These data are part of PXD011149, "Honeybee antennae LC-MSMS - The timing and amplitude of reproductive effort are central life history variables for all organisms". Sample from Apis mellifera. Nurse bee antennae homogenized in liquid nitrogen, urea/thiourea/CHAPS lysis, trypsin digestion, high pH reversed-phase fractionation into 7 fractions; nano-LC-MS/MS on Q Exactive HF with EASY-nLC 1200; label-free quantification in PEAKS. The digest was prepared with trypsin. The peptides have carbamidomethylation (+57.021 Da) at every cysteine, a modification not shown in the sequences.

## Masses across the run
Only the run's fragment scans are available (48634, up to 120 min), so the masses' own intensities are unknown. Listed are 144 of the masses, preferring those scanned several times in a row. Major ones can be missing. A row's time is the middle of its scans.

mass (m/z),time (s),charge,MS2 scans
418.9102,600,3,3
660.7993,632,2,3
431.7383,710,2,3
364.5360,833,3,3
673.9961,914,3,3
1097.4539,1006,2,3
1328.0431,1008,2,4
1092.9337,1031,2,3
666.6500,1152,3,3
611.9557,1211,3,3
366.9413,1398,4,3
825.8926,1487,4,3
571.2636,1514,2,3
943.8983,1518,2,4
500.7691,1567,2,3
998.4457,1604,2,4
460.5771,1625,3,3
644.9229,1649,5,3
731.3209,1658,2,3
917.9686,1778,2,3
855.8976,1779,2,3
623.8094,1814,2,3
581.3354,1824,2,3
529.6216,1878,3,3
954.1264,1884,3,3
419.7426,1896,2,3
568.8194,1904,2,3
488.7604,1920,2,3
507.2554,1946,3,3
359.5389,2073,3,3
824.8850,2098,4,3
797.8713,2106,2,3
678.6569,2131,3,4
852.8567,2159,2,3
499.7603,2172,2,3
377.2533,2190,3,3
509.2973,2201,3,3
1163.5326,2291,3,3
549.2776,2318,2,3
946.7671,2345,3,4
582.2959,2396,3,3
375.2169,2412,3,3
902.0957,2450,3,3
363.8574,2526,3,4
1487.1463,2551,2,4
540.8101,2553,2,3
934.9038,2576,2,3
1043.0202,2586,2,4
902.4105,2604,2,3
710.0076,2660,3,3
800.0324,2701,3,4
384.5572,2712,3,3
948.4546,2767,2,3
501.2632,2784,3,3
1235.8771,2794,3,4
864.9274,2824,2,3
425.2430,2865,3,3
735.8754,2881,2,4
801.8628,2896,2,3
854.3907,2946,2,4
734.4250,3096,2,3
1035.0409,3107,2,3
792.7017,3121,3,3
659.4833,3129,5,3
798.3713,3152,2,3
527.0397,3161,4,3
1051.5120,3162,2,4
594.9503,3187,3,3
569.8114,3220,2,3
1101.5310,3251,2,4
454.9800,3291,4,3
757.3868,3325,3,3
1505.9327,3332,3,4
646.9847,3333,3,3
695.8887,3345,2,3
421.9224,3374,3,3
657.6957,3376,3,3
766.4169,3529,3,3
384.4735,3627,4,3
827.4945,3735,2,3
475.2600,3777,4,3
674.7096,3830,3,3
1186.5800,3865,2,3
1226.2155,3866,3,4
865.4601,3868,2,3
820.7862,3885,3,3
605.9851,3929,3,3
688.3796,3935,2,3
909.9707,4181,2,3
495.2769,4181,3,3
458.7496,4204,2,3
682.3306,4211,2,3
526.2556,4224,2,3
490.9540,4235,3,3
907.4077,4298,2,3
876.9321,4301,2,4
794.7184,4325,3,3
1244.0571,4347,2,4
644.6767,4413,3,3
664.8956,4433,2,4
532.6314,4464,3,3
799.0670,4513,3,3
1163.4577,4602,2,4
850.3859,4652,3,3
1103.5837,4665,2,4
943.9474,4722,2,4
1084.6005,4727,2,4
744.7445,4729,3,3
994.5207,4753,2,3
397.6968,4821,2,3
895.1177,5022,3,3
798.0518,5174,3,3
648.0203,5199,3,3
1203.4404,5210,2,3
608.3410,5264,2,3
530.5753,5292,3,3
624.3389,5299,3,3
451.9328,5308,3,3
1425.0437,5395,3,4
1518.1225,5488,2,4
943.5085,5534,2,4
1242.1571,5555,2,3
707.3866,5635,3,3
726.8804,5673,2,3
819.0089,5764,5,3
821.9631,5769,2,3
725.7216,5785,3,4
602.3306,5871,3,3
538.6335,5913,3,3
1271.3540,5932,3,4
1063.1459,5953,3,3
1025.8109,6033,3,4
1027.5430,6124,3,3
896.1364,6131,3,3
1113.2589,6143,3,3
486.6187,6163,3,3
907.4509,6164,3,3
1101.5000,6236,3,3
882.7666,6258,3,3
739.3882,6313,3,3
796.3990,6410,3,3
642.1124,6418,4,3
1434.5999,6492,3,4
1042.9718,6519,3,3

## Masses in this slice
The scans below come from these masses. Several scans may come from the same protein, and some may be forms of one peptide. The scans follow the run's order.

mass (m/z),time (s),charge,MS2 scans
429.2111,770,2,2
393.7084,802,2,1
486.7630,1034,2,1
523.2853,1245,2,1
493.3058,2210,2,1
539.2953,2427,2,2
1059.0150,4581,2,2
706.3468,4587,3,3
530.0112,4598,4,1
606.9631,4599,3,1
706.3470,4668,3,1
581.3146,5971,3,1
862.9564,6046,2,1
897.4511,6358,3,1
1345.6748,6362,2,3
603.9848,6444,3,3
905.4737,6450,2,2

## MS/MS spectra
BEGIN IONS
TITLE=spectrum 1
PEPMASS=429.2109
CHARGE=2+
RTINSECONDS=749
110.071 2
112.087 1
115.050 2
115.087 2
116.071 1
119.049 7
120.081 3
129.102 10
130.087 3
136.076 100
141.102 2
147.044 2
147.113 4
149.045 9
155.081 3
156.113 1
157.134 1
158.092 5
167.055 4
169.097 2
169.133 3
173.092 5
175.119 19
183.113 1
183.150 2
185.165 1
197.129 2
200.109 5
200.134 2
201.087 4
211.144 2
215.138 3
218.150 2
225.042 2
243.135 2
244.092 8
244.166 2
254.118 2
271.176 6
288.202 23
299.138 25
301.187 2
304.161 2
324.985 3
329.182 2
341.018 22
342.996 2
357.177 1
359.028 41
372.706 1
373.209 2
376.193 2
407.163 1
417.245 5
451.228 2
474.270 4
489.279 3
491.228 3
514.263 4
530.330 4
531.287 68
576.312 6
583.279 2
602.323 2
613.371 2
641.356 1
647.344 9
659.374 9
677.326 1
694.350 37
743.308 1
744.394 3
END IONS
Peak identities:
112.087,imm. R-NH3
115.050,int. GG
136.076,imm. Y
158.092,y1-NH3
175.119,y1
215.138,int. EI-CO
243.135,int. EI
244.092,int. GGE
271.176,y2-NH3
288.202,y2
299.138,a2
357.177,int. GGEI
417.245,y3
474.270,y4
514.263,y5-NH3
531.287,y5
677.326,y6-NH3
694.350,y6
Suggested sequence: YYGGEIR (almost certain, 99%)

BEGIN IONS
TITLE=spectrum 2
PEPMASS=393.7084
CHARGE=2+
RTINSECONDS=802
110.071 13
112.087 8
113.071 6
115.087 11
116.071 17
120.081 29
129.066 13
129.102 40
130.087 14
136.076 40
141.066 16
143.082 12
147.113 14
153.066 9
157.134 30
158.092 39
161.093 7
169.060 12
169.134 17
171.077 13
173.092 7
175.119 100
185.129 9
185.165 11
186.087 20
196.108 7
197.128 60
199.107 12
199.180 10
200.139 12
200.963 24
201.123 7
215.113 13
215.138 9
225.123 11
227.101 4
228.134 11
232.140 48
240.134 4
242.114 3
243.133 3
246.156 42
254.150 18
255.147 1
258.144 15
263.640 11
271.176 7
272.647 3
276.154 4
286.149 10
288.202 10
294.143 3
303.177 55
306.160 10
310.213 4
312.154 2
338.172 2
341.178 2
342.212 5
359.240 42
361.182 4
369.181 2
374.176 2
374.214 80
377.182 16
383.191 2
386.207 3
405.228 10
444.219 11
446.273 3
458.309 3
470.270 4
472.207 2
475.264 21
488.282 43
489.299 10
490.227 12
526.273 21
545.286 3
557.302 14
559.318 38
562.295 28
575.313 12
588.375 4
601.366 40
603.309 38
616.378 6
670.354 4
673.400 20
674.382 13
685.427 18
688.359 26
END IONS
Peak identities:
112.087,imm. R-NH3
158.092,y1-NH3
175.119,y1
197.128,a2
215.113,y2-NH3
225.123,b2
232.140,y2
272.647,y6-H2O 2+
286.149,y3-NH3
294.143,b3-H2O
303.177,y3
312.154,b3
374.214,y4
475.264,y5
562.295,y6
Suggested sequence: [Gln->pyro-Glu]-QISTAAGR (almost certain, 99%)

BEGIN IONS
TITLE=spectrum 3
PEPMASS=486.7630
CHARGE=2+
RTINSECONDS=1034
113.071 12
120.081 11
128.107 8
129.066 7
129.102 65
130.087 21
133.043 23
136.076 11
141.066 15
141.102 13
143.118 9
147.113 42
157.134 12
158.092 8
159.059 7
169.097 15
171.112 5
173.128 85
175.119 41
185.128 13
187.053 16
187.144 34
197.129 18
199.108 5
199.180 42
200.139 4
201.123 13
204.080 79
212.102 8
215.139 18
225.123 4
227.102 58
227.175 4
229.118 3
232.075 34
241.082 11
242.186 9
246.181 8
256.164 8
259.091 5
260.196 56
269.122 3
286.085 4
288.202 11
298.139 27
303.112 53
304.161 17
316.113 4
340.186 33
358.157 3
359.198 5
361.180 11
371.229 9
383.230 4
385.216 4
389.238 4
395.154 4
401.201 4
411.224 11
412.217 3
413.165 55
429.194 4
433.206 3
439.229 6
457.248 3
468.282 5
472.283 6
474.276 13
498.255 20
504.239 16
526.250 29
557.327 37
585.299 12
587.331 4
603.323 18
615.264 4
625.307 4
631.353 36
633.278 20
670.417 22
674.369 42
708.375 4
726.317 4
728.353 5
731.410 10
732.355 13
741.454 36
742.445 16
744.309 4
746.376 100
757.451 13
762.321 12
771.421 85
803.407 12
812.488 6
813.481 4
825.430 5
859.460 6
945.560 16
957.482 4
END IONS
Peak identities:
129.102,y1-H2O
130.087,y1-NH3
133.043,a1
147.113,y1
204.080,a2
232.075,b2
242.186,y2-H2O
256.164,int. AAL
260.196,y2
298.139,int. APE
303.112,b3
340.186,int. PEI
371.229,y7 2+
389.238,y3
411.224,int. LAPE
468.282,y4-H2O
557.327,y5
670.417,y6
741.454,y7
812.488,y8
Suggested sequence: CAALAPEIK (almost certain, 99%)

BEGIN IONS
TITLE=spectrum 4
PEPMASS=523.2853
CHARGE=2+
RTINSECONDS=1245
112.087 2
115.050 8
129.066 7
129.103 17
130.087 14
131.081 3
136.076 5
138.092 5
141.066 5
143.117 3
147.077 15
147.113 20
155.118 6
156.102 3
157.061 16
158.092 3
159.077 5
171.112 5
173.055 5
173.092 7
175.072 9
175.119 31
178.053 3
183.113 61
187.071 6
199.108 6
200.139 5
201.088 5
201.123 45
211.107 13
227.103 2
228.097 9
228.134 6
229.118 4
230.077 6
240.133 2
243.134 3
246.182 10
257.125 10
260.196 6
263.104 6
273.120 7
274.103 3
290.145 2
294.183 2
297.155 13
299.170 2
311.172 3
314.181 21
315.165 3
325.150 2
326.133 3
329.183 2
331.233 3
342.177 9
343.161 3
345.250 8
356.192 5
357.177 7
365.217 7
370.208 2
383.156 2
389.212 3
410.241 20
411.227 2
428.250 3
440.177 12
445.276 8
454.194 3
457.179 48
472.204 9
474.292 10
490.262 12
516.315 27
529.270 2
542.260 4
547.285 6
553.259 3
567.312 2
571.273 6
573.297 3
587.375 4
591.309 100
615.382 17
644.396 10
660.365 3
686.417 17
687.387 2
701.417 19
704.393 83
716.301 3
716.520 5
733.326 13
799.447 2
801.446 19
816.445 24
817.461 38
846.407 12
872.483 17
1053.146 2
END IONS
Peak identities:
112.087,imm. R-NH3
115.050,b2
158.092,y1-NH3
175.119,y1
273.120,y2-NH3
290.145,y2
314.181,a4
325.150,b4-NH3
342.177,b4
389.212,y3
490.262,y4
573.297,y5-H2O
591.309,y5
704.393,y6
Suggested sequence: GGNLITTVDR (almost certain, 98%)
Further peaks fit a co-eluting peptide: EVDGGLEVVK [z=2] - y1 147.113, b2 229.118, y2 246.182, y3 345.250, y4 474.292, b6 571.273, y5 587.375, y6 644.396, y7 701.417, y8 816.445

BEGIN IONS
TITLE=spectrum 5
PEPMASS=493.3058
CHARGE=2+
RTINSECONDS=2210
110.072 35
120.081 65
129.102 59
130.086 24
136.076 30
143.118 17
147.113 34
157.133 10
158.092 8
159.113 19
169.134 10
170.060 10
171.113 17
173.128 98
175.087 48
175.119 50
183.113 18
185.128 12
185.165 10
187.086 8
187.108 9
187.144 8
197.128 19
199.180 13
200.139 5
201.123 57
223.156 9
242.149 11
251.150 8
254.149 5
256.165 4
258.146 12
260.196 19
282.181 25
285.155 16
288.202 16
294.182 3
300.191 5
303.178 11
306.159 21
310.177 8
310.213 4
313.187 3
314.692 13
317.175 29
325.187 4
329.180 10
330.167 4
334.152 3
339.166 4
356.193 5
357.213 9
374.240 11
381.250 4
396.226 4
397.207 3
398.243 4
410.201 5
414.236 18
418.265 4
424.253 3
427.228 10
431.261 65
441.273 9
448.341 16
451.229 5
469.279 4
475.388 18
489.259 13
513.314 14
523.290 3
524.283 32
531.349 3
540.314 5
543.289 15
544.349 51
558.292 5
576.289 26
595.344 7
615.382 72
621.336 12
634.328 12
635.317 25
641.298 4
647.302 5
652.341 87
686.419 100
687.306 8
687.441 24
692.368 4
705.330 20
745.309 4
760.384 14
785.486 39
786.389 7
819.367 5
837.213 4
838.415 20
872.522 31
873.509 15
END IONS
Peak identities:
129.102,y1-H2O
130.086,y1-NH3
147.113,y1
173.128,a2
183.113,b2-H2O
201.123,b2
242.149,int. VAA
256.165,int. AAI
258.146,int. SVA
260.196,y2
282.181,b3-H2O
285.155,int. IGN
300.191,b3
313.187,int. AAIG
329.180,int. SVAA
356.193,int. AIGN
357.213,y3-NH3
374.240,y3
414.236,y4-NH3
424.253,b5-H2O
431.261,y4
544.349,y5
615.382,y6
686.419,y7
785.486,y8
872.522,y9
Suggested sequence: LSVAAIGNLK (almost certain, 99%)

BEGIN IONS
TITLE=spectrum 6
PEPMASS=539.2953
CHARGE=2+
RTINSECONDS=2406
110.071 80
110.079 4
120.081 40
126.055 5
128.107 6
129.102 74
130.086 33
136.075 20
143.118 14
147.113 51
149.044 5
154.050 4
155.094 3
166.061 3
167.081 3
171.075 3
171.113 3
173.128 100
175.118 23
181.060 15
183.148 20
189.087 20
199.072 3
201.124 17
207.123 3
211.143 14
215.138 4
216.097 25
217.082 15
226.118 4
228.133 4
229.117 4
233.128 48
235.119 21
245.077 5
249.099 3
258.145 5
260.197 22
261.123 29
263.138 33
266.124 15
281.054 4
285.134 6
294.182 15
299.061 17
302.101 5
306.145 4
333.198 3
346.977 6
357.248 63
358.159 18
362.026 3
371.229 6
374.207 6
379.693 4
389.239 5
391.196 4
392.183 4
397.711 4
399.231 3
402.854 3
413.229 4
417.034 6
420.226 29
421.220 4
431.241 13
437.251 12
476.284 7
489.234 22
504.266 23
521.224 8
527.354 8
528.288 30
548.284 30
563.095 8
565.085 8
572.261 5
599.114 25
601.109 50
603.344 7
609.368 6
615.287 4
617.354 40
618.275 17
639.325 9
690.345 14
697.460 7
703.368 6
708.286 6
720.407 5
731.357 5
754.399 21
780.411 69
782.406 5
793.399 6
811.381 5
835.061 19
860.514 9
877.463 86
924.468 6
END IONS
Peak identities:
129.102,y1-H2O
130.086,y1-NH3
136.075,imm. Y
147.113,y1
173.128,a2
201.124,b2
260.197,y2
358.159,int. IDE
371.229,y3-H2O
374.207,int. PYI
389.239,y3
392.183,int. YID
489.234,int. PYID
504.266,y4
521.224,int. YIDE
617.354,y5
618.275,int. PYIDE
731.357,int. PYIDEL
780.411,y6
877.463,y7
Suggested sequence: TVPYIDELK (almost certain, 99%)

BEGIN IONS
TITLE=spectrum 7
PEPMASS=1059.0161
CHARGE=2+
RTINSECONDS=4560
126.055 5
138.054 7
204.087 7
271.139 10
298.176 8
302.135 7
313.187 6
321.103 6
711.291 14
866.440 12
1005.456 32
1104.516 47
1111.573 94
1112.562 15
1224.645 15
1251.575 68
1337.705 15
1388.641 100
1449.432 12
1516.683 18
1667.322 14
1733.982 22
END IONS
Peak identities:
866.440,b8
1005.456,y8
1104.516,y9
1112.562,b10
1251.575,y10
1388.641,y11
1516.683,y12
Suggested sequence: IGTESLQHFVNTWCTAPR (highly likely, 90%)

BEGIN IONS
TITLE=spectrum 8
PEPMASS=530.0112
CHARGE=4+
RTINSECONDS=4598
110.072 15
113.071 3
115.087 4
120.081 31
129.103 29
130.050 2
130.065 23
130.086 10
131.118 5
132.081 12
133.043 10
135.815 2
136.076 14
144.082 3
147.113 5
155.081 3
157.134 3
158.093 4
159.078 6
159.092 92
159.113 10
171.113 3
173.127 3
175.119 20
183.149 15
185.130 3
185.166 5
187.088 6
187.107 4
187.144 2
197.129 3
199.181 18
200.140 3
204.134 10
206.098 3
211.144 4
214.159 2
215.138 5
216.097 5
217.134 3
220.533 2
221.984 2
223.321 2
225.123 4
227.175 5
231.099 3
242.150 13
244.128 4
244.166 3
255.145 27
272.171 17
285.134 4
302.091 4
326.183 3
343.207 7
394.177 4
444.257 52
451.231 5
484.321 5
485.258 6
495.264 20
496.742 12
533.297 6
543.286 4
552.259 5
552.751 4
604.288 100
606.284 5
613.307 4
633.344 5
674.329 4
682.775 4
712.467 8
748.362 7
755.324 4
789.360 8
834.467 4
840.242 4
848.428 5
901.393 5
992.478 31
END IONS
Peak identities:
110.072,imm. H
120.081,imm. F
133.043,imm. C(cam)
158.093,y1-NH3
159.078,int. GT
159.092,imm. W
171.113,b2
175.119,y1
216.097,int. NT
231.099,int. TE
242.150,int. LQ
244.166,a3
255.145,y2-NH3
272.171,y2
285.134,int. HF
326.183,y3-NH3
343.207,y3
444.257,y4
604.288,y5
748.362,b13-H2O 2+
848.428,b8-H2O
Suggested sequence: IGTESLQHFVNTWCTAPR (highly likely, 90%)

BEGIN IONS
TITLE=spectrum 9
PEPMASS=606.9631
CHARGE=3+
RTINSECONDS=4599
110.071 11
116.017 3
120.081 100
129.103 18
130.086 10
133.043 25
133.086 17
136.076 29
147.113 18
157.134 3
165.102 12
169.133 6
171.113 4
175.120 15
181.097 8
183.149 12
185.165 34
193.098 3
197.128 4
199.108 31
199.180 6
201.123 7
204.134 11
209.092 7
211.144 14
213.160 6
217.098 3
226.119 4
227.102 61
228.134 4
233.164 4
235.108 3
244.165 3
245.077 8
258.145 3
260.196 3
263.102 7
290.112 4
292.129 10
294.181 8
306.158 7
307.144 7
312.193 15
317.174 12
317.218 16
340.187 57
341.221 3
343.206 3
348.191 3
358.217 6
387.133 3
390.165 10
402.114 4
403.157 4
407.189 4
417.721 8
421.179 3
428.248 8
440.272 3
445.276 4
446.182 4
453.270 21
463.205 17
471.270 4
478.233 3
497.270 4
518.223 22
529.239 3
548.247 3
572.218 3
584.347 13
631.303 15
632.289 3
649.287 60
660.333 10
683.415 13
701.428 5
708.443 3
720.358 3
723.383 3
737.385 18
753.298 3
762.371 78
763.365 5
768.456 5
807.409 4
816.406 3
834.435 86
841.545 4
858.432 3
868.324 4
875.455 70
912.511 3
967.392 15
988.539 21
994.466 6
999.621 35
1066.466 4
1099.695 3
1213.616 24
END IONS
Peak identities:
120.081,imm. F
129.103,y1-H2O
130.086,y1-NH3
133.043,imm. C(cam)
136.076,imm. Y
147.113,y1
204.134,y2
228.134,int. GLG
258.145,b3
317.218,y3
348.191,int. SLF
387.133,int. CPE
390.165,int. PEY
417.721,y7 2+
428.248,y4-NH3
445.276,y4
478.233,b5
518.223,int. PEYQ
660.333,b7-H2O
720.358,y6-NH3
737.385,y6
807.409,b8-H2O
834.435,y7
994.466,y8
Suggested sequence: SGLGYSLFCPEYQLGK (almost certain, 99%)

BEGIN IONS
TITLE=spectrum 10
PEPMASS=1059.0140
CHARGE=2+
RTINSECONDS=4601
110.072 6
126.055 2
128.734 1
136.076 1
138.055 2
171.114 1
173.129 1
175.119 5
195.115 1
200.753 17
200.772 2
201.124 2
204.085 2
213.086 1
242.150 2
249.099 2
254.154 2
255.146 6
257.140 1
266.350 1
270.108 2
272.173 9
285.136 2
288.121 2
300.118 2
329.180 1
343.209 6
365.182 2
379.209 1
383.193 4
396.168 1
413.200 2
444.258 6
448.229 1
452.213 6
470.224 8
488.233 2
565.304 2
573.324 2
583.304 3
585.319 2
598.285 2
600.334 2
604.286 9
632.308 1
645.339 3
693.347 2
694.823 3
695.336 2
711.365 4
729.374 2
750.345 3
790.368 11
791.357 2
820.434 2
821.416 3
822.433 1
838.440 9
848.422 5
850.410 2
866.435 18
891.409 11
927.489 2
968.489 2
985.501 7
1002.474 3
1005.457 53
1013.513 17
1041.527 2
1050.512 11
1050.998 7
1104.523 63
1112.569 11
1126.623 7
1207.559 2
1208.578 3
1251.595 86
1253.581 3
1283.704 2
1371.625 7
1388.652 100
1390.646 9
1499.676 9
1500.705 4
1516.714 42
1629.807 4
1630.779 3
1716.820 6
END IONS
The same neutral mass as scan 8, at another charge and at about the same time. The peaks in common include scan 8's b2, y1, y2, y3, y4 and y5.
Peak identities:
110.072,imm. H
171.114,b2
173.129,int. SL-CO
175.119,y1
201.124,int. SL
242.150,int. LQ
254.154,b3-H2O
255.146,y2-NH3
257.140,int. HF-CO
270.108,int. GTE-H2O
272.173,y2
285.136,int. HF
288.121,int. GTE
329.180,int. SLQ
343.209,y3
379.209,int. LQH
383.193,b4-H2O
444.258,y4
470.224,b5-H2O
488.233,b5
583.304,b6-H2O
604.286,y5
694.823,y11 2+
711.365,b7-H2O
729.374,b7
750.345,y12-NH3 2+
790.368,y6
838.440,a8
848.422,b8-H2O
850.410,y14-NH3 2+
866.435,b8
891.409,y7
1002.474,y17 2+
1005.457,y8
1013.513,b9
1050.512,p-NH3 2+
1104.523,y9
1112.569,b10
1251.595,y10
1371.625,y11-NH3
1388.652,y11
1499.676,y12-NH3
1516.714,y12
1629.807,y13
1716.820,y14
Suggested sequence: IGTESLQHFVNTWCTAPR (almost certain, 99%)

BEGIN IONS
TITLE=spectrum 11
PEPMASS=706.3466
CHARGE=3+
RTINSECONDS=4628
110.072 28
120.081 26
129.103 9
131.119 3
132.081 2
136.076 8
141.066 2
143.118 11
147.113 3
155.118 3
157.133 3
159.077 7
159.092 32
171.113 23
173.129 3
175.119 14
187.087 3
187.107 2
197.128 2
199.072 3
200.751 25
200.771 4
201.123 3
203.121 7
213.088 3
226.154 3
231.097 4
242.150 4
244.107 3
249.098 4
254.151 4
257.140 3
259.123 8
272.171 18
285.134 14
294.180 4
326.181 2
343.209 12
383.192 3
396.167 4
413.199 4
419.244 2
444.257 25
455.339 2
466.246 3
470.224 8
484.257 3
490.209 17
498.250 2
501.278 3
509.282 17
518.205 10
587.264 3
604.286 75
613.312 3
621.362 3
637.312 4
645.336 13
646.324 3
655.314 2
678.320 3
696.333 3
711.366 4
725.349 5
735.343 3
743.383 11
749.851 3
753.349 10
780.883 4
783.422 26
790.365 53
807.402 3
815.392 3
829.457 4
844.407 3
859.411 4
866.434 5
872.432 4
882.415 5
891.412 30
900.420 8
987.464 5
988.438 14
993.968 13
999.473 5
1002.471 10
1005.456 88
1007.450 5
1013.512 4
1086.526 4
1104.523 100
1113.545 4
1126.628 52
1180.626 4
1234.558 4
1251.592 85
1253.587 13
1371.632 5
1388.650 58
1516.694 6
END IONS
Same neutral mass as scan 7, at another charge. Shared peaks include scan 7's b8, y8, y9, y10 and y11.
Peak identities:
110.072,imm. H
120.081,imm. F
141.066,int. GT-H2O
143.118,a2
159.077,int. GT
159.092,imm. W
171.113,b2
173.129,int. SL-CO
175.119,y1
201.123,int. SL
213.088,int. TE-H2O
231.097,int. TE
242.150,int. LQ
254.151,b3-H2O
257.140,int. HF-CO
272.171,y2
285.134,int. HF
326.181,y3-NH3
343.209,y3
383.192,b4-H2O
444.257,y4
470.224,b5-H2O
498.250,b9-H2O 2+
587.264,y5-NH3
604.286,y5
711.366,b7-H2O
749.851,y12-H2O 2+
790.365,y6
866.434,b8
891.412,y7
988.438,y8-NH3
1002.471,y17 2+
1005.456,y8
1013.512,b9
1104.523,y9
1234.558,y10-NH3
1251.592,y10
1371.632,y11-NH3
1388.650,y11
Suggested sequence: IGTESLQHFVNTWCTAPR (almost certain, 99%)

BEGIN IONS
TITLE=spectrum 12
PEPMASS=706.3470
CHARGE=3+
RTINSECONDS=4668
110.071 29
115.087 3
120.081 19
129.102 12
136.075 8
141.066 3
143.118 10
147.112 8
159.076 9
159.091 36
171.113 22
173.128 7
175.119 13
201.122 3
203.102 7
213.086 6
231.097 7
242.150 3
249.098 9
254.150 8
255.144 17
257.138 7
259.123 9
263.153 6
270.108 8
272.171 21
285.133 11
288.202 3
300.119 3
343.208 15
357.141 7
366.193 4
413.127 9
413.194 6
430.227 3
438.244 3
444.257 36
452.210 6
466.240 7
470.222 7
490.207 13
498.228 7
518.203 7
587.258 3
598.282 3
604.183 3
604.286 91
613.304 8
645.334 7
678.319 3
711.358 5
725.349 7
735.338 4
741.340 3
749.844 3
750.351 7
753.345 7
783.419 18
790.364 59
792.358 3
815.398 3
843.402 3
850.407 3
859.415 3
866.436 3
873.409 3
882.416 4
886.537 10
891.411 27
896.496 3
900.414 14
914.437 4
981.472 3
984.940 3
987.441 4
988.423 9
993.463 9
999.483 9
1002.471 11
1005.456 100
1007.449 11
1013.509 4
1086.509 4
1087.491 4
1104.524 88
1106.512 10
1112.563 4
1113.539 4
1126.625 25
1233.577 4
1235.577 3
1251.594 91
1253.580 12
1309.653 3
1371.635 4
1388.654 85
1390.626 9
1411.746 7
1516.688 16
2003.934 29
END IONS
Same precursor as scan 11. The peaks in common include that scan's y5, y6, y7, y8, y9, y10, y11 and y17 2+.
Peak identities:
110.071,imm. H
120.081,imm. F
141.066,int. GT-H2O
143.118,a2
159.076,int. GT
159.091,imm. W
171.113,b2
173.128,int. SL-CO
175.119,y1
201.122,int. SL
203.102,int. TE-CO
213.086,int. TE-H2O
231.097,int. TE
242.150,int. LQ
254.150,b3-H2O
255.144,y2-NH3
257.138,int. HF-CO
272.171,y2
285.133,int. HF
343.208,y3
413.194,int. QHF
444.257,y4
466.240,int. SLQH
470.222,b5-H2O
587.258,y5-NH3
604.286,y5
711.358,b7-H2O
749.844,y12-H2O 2+
750.351,y12-NH3 2+
790.364,y6
815.398,y13 2+
850.407,y14-NH3 2+
866.436,b8
873.409,y7-H2O
891.411,y7
987.441,y8-H2O
988.423,y8-NH3
993.463,y17-H2O 2+
1002.471,y17 2+
1005.456,y8
1013.509,b9
1086.509,y9-H2O
1087.491,y9-NH3
1104.524,y9
1112.563,b10
1233.577,y10-H2O
1251.594,y10
1309.653,b12-H2O
1371.635,y11-NH3
1388.654,y11
2003.934,y17
Suggested sequence: IGTESLQHFVNTWCTAPR (almost certain, 99%)

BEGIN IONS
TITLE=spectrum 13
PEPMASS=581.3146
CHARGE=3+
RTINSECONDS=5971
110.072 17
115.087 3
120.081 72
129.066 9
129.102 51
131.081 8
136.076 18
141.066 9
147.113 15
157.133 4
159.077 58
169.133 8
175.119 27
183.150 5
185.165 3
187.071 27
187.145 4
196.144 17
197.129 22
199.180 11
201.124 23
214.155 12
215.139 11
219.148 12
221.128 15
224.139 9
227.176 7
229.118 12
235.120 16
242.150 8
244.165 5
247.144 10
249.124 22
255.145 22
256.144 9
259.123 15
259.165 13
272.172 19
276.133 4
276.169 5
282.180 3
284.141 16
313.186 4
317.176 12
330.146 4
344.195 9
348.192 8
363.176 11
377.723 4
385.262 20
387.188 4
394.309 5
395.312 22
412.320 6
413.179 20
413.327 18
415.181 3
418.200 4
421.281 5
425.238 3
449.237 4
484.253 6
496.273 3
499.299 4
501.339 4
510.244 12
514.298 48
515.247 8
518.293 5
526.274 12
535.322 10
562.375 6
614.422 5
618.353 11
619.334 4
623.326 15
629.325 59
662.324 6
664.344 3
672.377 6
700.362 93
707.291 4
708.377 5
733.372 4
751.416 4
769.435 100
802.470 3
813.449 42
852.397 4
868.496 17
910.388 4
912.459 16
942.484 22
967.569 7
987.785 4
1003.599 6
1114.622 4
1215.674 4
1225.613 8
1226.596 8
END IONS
Peak identities:
120.081,imm. F
175.119,y1
214.155,a2
224.139,b2-H2O
242.150,b2
255.145,y2-NH3
259.165,b4 2+
272.172,y2
385.262,y3
413.179,int. PWE
499.299,b4-H2O
514.298,y4
629.325,y5
700.362,y6
813.449,y7
912.459,b7-NH3
942.484,y8
1225.613,y10
Suggested sequence: QIFKPWEIADELPR (almost certain, 99%)

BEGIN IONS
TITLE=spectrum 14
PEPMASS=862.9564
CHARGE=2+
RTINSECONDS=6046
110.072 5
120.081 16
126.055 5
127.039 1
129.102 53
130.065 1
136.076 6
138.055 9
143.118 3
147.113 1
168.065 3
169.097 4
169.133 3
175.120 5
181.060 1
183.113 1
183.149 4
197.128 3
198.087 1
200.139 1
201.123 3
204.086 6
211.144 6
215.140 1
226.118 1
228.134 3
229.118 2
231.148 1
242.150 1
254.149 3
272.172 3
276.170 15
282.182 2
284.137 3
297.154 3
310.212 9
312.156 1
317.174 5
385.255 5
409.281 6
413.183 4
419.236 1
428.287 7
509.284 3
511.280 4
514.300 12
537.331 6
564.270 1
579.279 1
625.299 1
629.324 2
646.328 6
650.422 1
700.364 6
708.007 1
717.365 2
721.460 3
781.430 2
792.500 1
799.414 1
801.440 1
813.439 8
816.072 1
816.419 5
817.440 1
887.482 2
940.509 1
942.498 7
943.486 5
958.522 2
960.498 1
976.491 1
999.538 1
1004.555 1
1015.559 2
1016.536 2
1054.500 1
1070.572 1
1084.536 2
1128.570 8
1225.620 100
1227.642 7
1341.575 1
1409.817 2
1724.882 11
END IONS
Compared with scan 13, this peptide measures about 17.02 Da lighter. The peaks in common include that scan's y2, y3, y4, y5, y6, y7, y8 and y10.
Peak identities:
120.081,imm. F
175.120,y1
197.128,a2
272.172,y2
385.255,y3
413.183,int. PWE
514.300,y4
629.324,y5
700.364,y6
813.439,y7
942.498,y8
1128.570,y9
1225.620,y10
Suggested sequence: [Gln->pyro-Glu]-QIFKPWEIADELPR (almost certain, 99%)

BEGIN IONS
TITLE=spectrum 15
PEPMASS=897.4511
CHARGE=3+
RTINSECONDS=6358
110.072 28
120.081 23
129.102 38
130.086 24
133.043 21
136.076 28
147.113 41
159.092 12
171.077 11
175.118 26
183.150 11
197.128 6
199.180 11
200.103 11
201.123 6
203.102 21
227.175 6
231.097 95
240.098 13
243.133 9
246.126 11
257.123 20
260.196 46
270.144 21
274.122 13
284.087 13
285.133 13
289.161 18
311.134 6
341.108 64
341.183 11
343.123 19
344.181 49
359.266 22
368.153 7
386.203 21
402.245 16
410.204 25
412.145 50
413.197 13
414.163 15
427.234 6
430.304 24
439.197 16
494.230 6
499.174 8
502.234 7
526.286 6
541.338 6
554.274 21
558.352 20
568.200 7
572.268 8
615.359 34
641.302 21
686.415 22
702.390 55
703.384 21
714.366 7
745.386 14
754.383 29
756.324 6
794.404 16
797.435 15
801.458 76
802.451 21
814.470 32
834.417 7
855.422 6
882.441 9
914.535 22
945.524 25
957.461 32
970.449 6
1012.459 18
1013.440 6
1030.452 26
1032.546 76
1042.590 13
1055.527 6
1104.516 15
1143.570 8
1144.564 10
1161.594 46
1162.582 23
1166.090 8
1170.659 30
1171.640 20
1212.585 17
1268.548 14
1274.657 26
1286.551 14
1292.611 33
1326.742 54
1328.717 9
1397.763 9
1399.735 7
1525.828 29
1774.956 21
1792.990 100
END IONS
Peak identities:
129.102,y1-H2O
130.086,y1-NH3
133.043,imm. C(cam)
147.113,y1
203.102,a2
231.097,b2
260.196,y2
344.181,b3
359.266,y3
430.304,y4
541.338,y5-NH3
554.274,b5-H2O
558.352,y5
686.415,y6
714.366,b7
814.470,y7
945.524,y8
1012.459,b10-H2O
1013.440,b10-NH3
1030.452,b10
1032.546,y9
1143.570,b11
1144.564,y10-NH3
1161.594,y10
1274.657,y11
1286.551,b12-NH3
Suggested sequence: TEILDAADNSLCLLESMQQQAVLK (almost certain, 99%)

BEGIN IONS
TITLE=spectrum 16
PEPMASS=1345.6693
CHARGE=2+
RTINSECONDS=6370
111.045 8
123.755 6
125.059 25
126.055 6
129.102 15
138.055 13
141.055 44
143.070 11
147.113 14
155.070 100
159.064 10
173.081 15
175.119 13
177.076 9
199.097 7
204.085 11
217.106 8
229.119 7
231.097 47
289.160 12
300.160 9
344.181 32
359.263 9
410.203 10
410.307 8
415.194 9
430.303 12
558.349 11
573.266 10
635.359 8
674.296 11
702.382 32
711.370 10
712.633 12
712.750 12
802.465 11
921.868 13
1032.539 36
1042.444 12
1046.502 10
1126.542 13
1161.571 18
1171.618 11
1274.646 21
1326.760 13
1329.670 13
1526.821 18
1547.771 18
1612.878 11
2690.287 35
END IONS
Same neutral mass as scan 15, in a different charge state and at about the same time. Recurring here: that scan's b2, b3, y1, y3, y4, y9 and y10.
Peak identities:
129.102,y1-H2O
147.113,y1
231.097,b2
344.181,b3
359.263,y3
430.303,y4
1032.539,y9
1126.542,b11-NH3
1161.571,y10
1547.771,y13
Suggested sequence: TEILDAADNSLCLLESMQQQAVLK (highly likely, 90%)

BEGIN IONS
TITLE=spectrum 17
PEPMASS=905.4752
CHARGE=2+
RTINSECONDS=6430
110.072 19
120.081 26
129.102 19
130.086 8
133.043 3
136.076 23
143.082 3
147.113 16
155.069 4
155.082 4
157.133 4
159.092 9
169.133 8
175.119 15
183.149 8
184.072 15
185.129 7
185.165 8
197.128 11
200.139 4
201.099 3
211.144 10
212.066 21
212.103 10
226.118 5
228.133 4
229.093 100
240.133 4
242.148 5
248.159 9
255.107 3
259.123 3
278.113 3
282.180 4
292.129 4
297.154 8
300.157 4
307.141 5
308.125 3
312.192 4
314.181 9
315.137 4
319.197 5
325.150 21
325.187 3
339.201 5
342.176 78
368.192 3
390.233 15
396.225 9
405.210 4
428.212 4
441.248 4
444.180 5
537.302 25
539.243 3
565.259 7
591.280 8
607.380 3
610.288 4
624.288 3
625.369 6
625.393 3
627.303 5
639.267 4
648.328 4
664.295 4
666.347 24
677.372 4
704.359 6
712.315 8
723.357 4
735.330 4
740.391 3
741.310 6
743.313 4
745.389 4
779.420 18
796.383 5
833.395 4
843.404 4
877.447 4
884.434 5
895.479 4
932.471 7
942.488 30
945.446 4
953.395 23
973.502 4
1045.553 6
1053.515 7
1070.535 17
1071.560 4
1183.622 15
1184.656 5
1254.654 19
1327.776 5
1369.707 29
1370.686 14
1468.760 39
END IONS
Peak identities:
120.081,imm. F
129.102,y1-H2O
130.086,y1-NH3
136.076,imm. Y
143.082,int. AA
147.113,y1
157.133,int. AL-CO
185.129,int. AL
200.139,int. NL-CO
201.099,a2
212.066,b2-NH3
228.133,int. NL
229.093,b2
242.148,int. LQ
248.159,y2
292.129,int. QY
314.181,a3
319.197,y3
325.150,b3-NH3
342.176,b3
390.233,y4
405.210,int. LQY
428.212,int. DALQ
441.248,b4
537.302,y5
539.243,b5-NH3
610.288,b6-NH3
627.303,b6
648.328,y6-H2O
666.347,y6
723.357,b7-NH3
740.391,b7
779.420,y7
942.488,y8
1053.515,y9-NH3
1070.535,y9
1183.622,y10
1254.654,y11
1369.707,y12
1468.760,y13
Suggested sequence: NNLVDALQYLEFAATK (almost certain, 99%)

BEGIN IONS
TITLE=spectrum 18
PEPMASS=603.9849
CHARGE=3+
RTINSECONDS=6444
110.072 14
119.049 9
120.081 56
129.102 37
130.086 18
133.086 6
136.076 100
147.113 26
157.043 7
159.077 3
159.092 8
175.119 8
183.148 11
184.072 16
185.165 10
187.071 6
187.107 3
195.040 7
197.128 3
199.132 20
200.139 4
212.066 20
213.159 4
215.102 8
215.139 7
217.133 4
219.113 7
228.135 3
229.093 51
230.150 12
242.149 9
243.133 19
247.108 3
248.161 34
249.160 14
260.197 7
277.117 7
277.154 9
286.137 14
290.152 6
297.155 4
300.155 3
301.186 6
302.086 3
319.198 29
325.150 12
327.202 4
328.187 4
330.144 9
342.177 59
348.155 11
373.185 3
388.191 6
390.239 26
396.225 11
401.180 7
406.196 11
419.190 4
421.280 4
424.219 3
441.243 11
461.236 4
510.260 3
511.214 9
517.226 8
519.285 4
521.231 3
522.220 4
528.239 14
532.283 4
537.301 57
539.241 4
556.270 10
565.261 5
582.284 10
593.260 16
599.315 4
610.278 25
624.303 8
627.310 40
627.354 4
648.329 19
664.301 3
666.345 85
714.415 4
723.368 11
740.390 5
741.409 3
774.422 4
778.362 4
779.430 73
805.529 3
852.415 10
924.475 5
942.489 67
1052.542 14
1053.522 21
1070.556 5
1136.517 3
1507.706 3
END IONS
Same neutral mass as scan 17, in a different charge state and at about the same time. Shared peaks include that scan's y2, y3, y4, y5, y6, y7, y8 and y9.
Peak identities:
120.081,imm. F
129.102,y1-H2O
130.086,y1-NH3
136.076,imm. Y
147.113,y1
159.077,int. DA-CO
185.165,int. LV-CO
187.071,int. DA
187.107,y4-NH3 2+
200.139,int. NL-CO
212.066,b2-NH3
213.159,int. LV
215.102,int. VD
215.139,int. LE-CO
219.113,int. FA
228.135,int. NL
229.093,b2
230.150,y2-H2O
242.149,int. LQ
243.133,int. LE
248.161,y2
249.160,int. YL-CO
277.117,int. EF
277.154,int. YL
286.137,int. VDA
290.152,int. FAA
300.155,int. DAL
301.186,y3-H2O
319.198,y3
325.150,b3-NH3
327.202,int. NLV
328.187,int. LVD
330.144,int. EFA-H2O
342.177,b3
348.155,int. EFA
390.239,y4
406.196,int. YLE
419.190,int. EFAA
424.219,b4-NH3
441.243,b4
461.236,int. LEFA
519.285,y5-H2O
537.301,y5
539.241,b5-NH3
556.270,b5
599.315,a6
610.278,b6-NH3
627.310,b6
648.329,y6-H2O
666.345,y6
723.368,b7-NH3
740.390,b7
779.430,y7
924.475,y8-H2O
942.489,y8
1052.542,y9-H2O
1053.522,y9-NH3
1070.556,y9
Suggested sequence: NNLVDALQYLEFAATK (almost certain, 99%)

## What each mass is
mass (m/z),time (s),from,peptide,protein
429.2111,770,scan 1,YYGGEIR,"Cytochrome b-c1 complex subunit 2, mitochondrial (A0A7M7R8Q3)"
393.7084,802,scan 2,[Gln->pyro-Glu]-QISTAAGR,"Cytochrome b-c1 complex subunit 2, mitochondrial (A0A7M7R8Q3)"
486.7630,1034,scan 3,CAALAPEIK,"Cytochrome b-c1 complex subunit 2, mitochondrial (A0A7M7R8Q3)"
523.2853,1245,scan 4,GGNLITTVDR,"Cytochrome b-c1 complex subunit 2, mitochondrial (A0A7M7R8Q3)"
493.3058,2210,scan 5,LSVAAIGNLK,"Cytochrome b-c1 complex subunit 2, mitochondrial (A0A7M7R8Q3)"
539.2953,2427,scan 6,TVPYIDELK,"Cytochrome b-c1 complex subunit 2, mitochondrial (A0A7M7R8Q3)"
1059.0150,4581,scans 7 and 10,IGTESLQHFVNTWCTAPR,"Cytochrome b-c1 complex subunit 2, mitochondrial (A0A7M7R8Q3)"
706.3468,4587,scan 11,IGTESLQHFVNTWCTAPR,"Cytochrome b-c1 complex subunit 2, mitochondrial (A0A7M7R8Q3)"
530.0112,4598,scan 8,IGTESLQHFVNTWCTAPR,"Cytochrome b-c1 complex subunit 2, mitochondrial (A0A7M7R8Q3)"
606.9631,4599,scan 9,SGLGYSLFCPEYQLGK,"Cytochrome b-c1 complex subunit 2, mitochondrial (A0A7M7R8Q3)"
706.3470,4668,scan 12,IGTESLQHFVNTWCTAPR,"Cytochrome b-c1 complex subunit 2, mitochondrial (A0A7M7R8Q3)"
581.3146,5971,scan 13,QIFKPWEIADELPR,"Cytochrome b-c1 complex subunit 2, mitochondrial (A0A7M7R8Q3)"
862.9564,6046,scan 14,[Gln->pyro-Glu]-QIFKPWEIADELPR,"Cytochrome b-c1 complex subunit 2, mitochondrial (A0A7M7R8Q3)"
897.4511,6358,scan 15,TEILDAADNSLCLLESMQQQAVLK,"Cytochrome b-c1 complex subunit 2, mitochondrial (A0A7M7R8Q3)"
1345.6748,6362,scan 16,TEILDAADNSLCLLESMQQQAVLK,"Cytochrome b-c1 complex subunit 2, mitochondrial (A0A7M7R8Q3)"
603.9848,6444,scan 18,NNLVDALQYLEFAATK,"Cytochrome b-c1 complex subunit 2, mitochondrial (A0A7M7R8Q3)"
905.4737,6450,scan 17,NNLVDALQYLEFAATK,"Cytochrome b-c1 complex subunit 2, mitochondrial (A0A7M7R8Q3)"

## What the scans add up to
- Scans 1, 2, 3, 4, 5, 6, 7, 8, 9, 10, 11, 12, 13, 14, 15, 16, 17 and 18: 11 peptides of Cytochrome b-c1 complex subunit 2, mitochondrial (552671, A0A7M7R8Q3). These scans cover residues 27-35, 101-110, 122-151, 176-209, 243-249, 302-309, 368-391 and 424-442 of its 442 residues.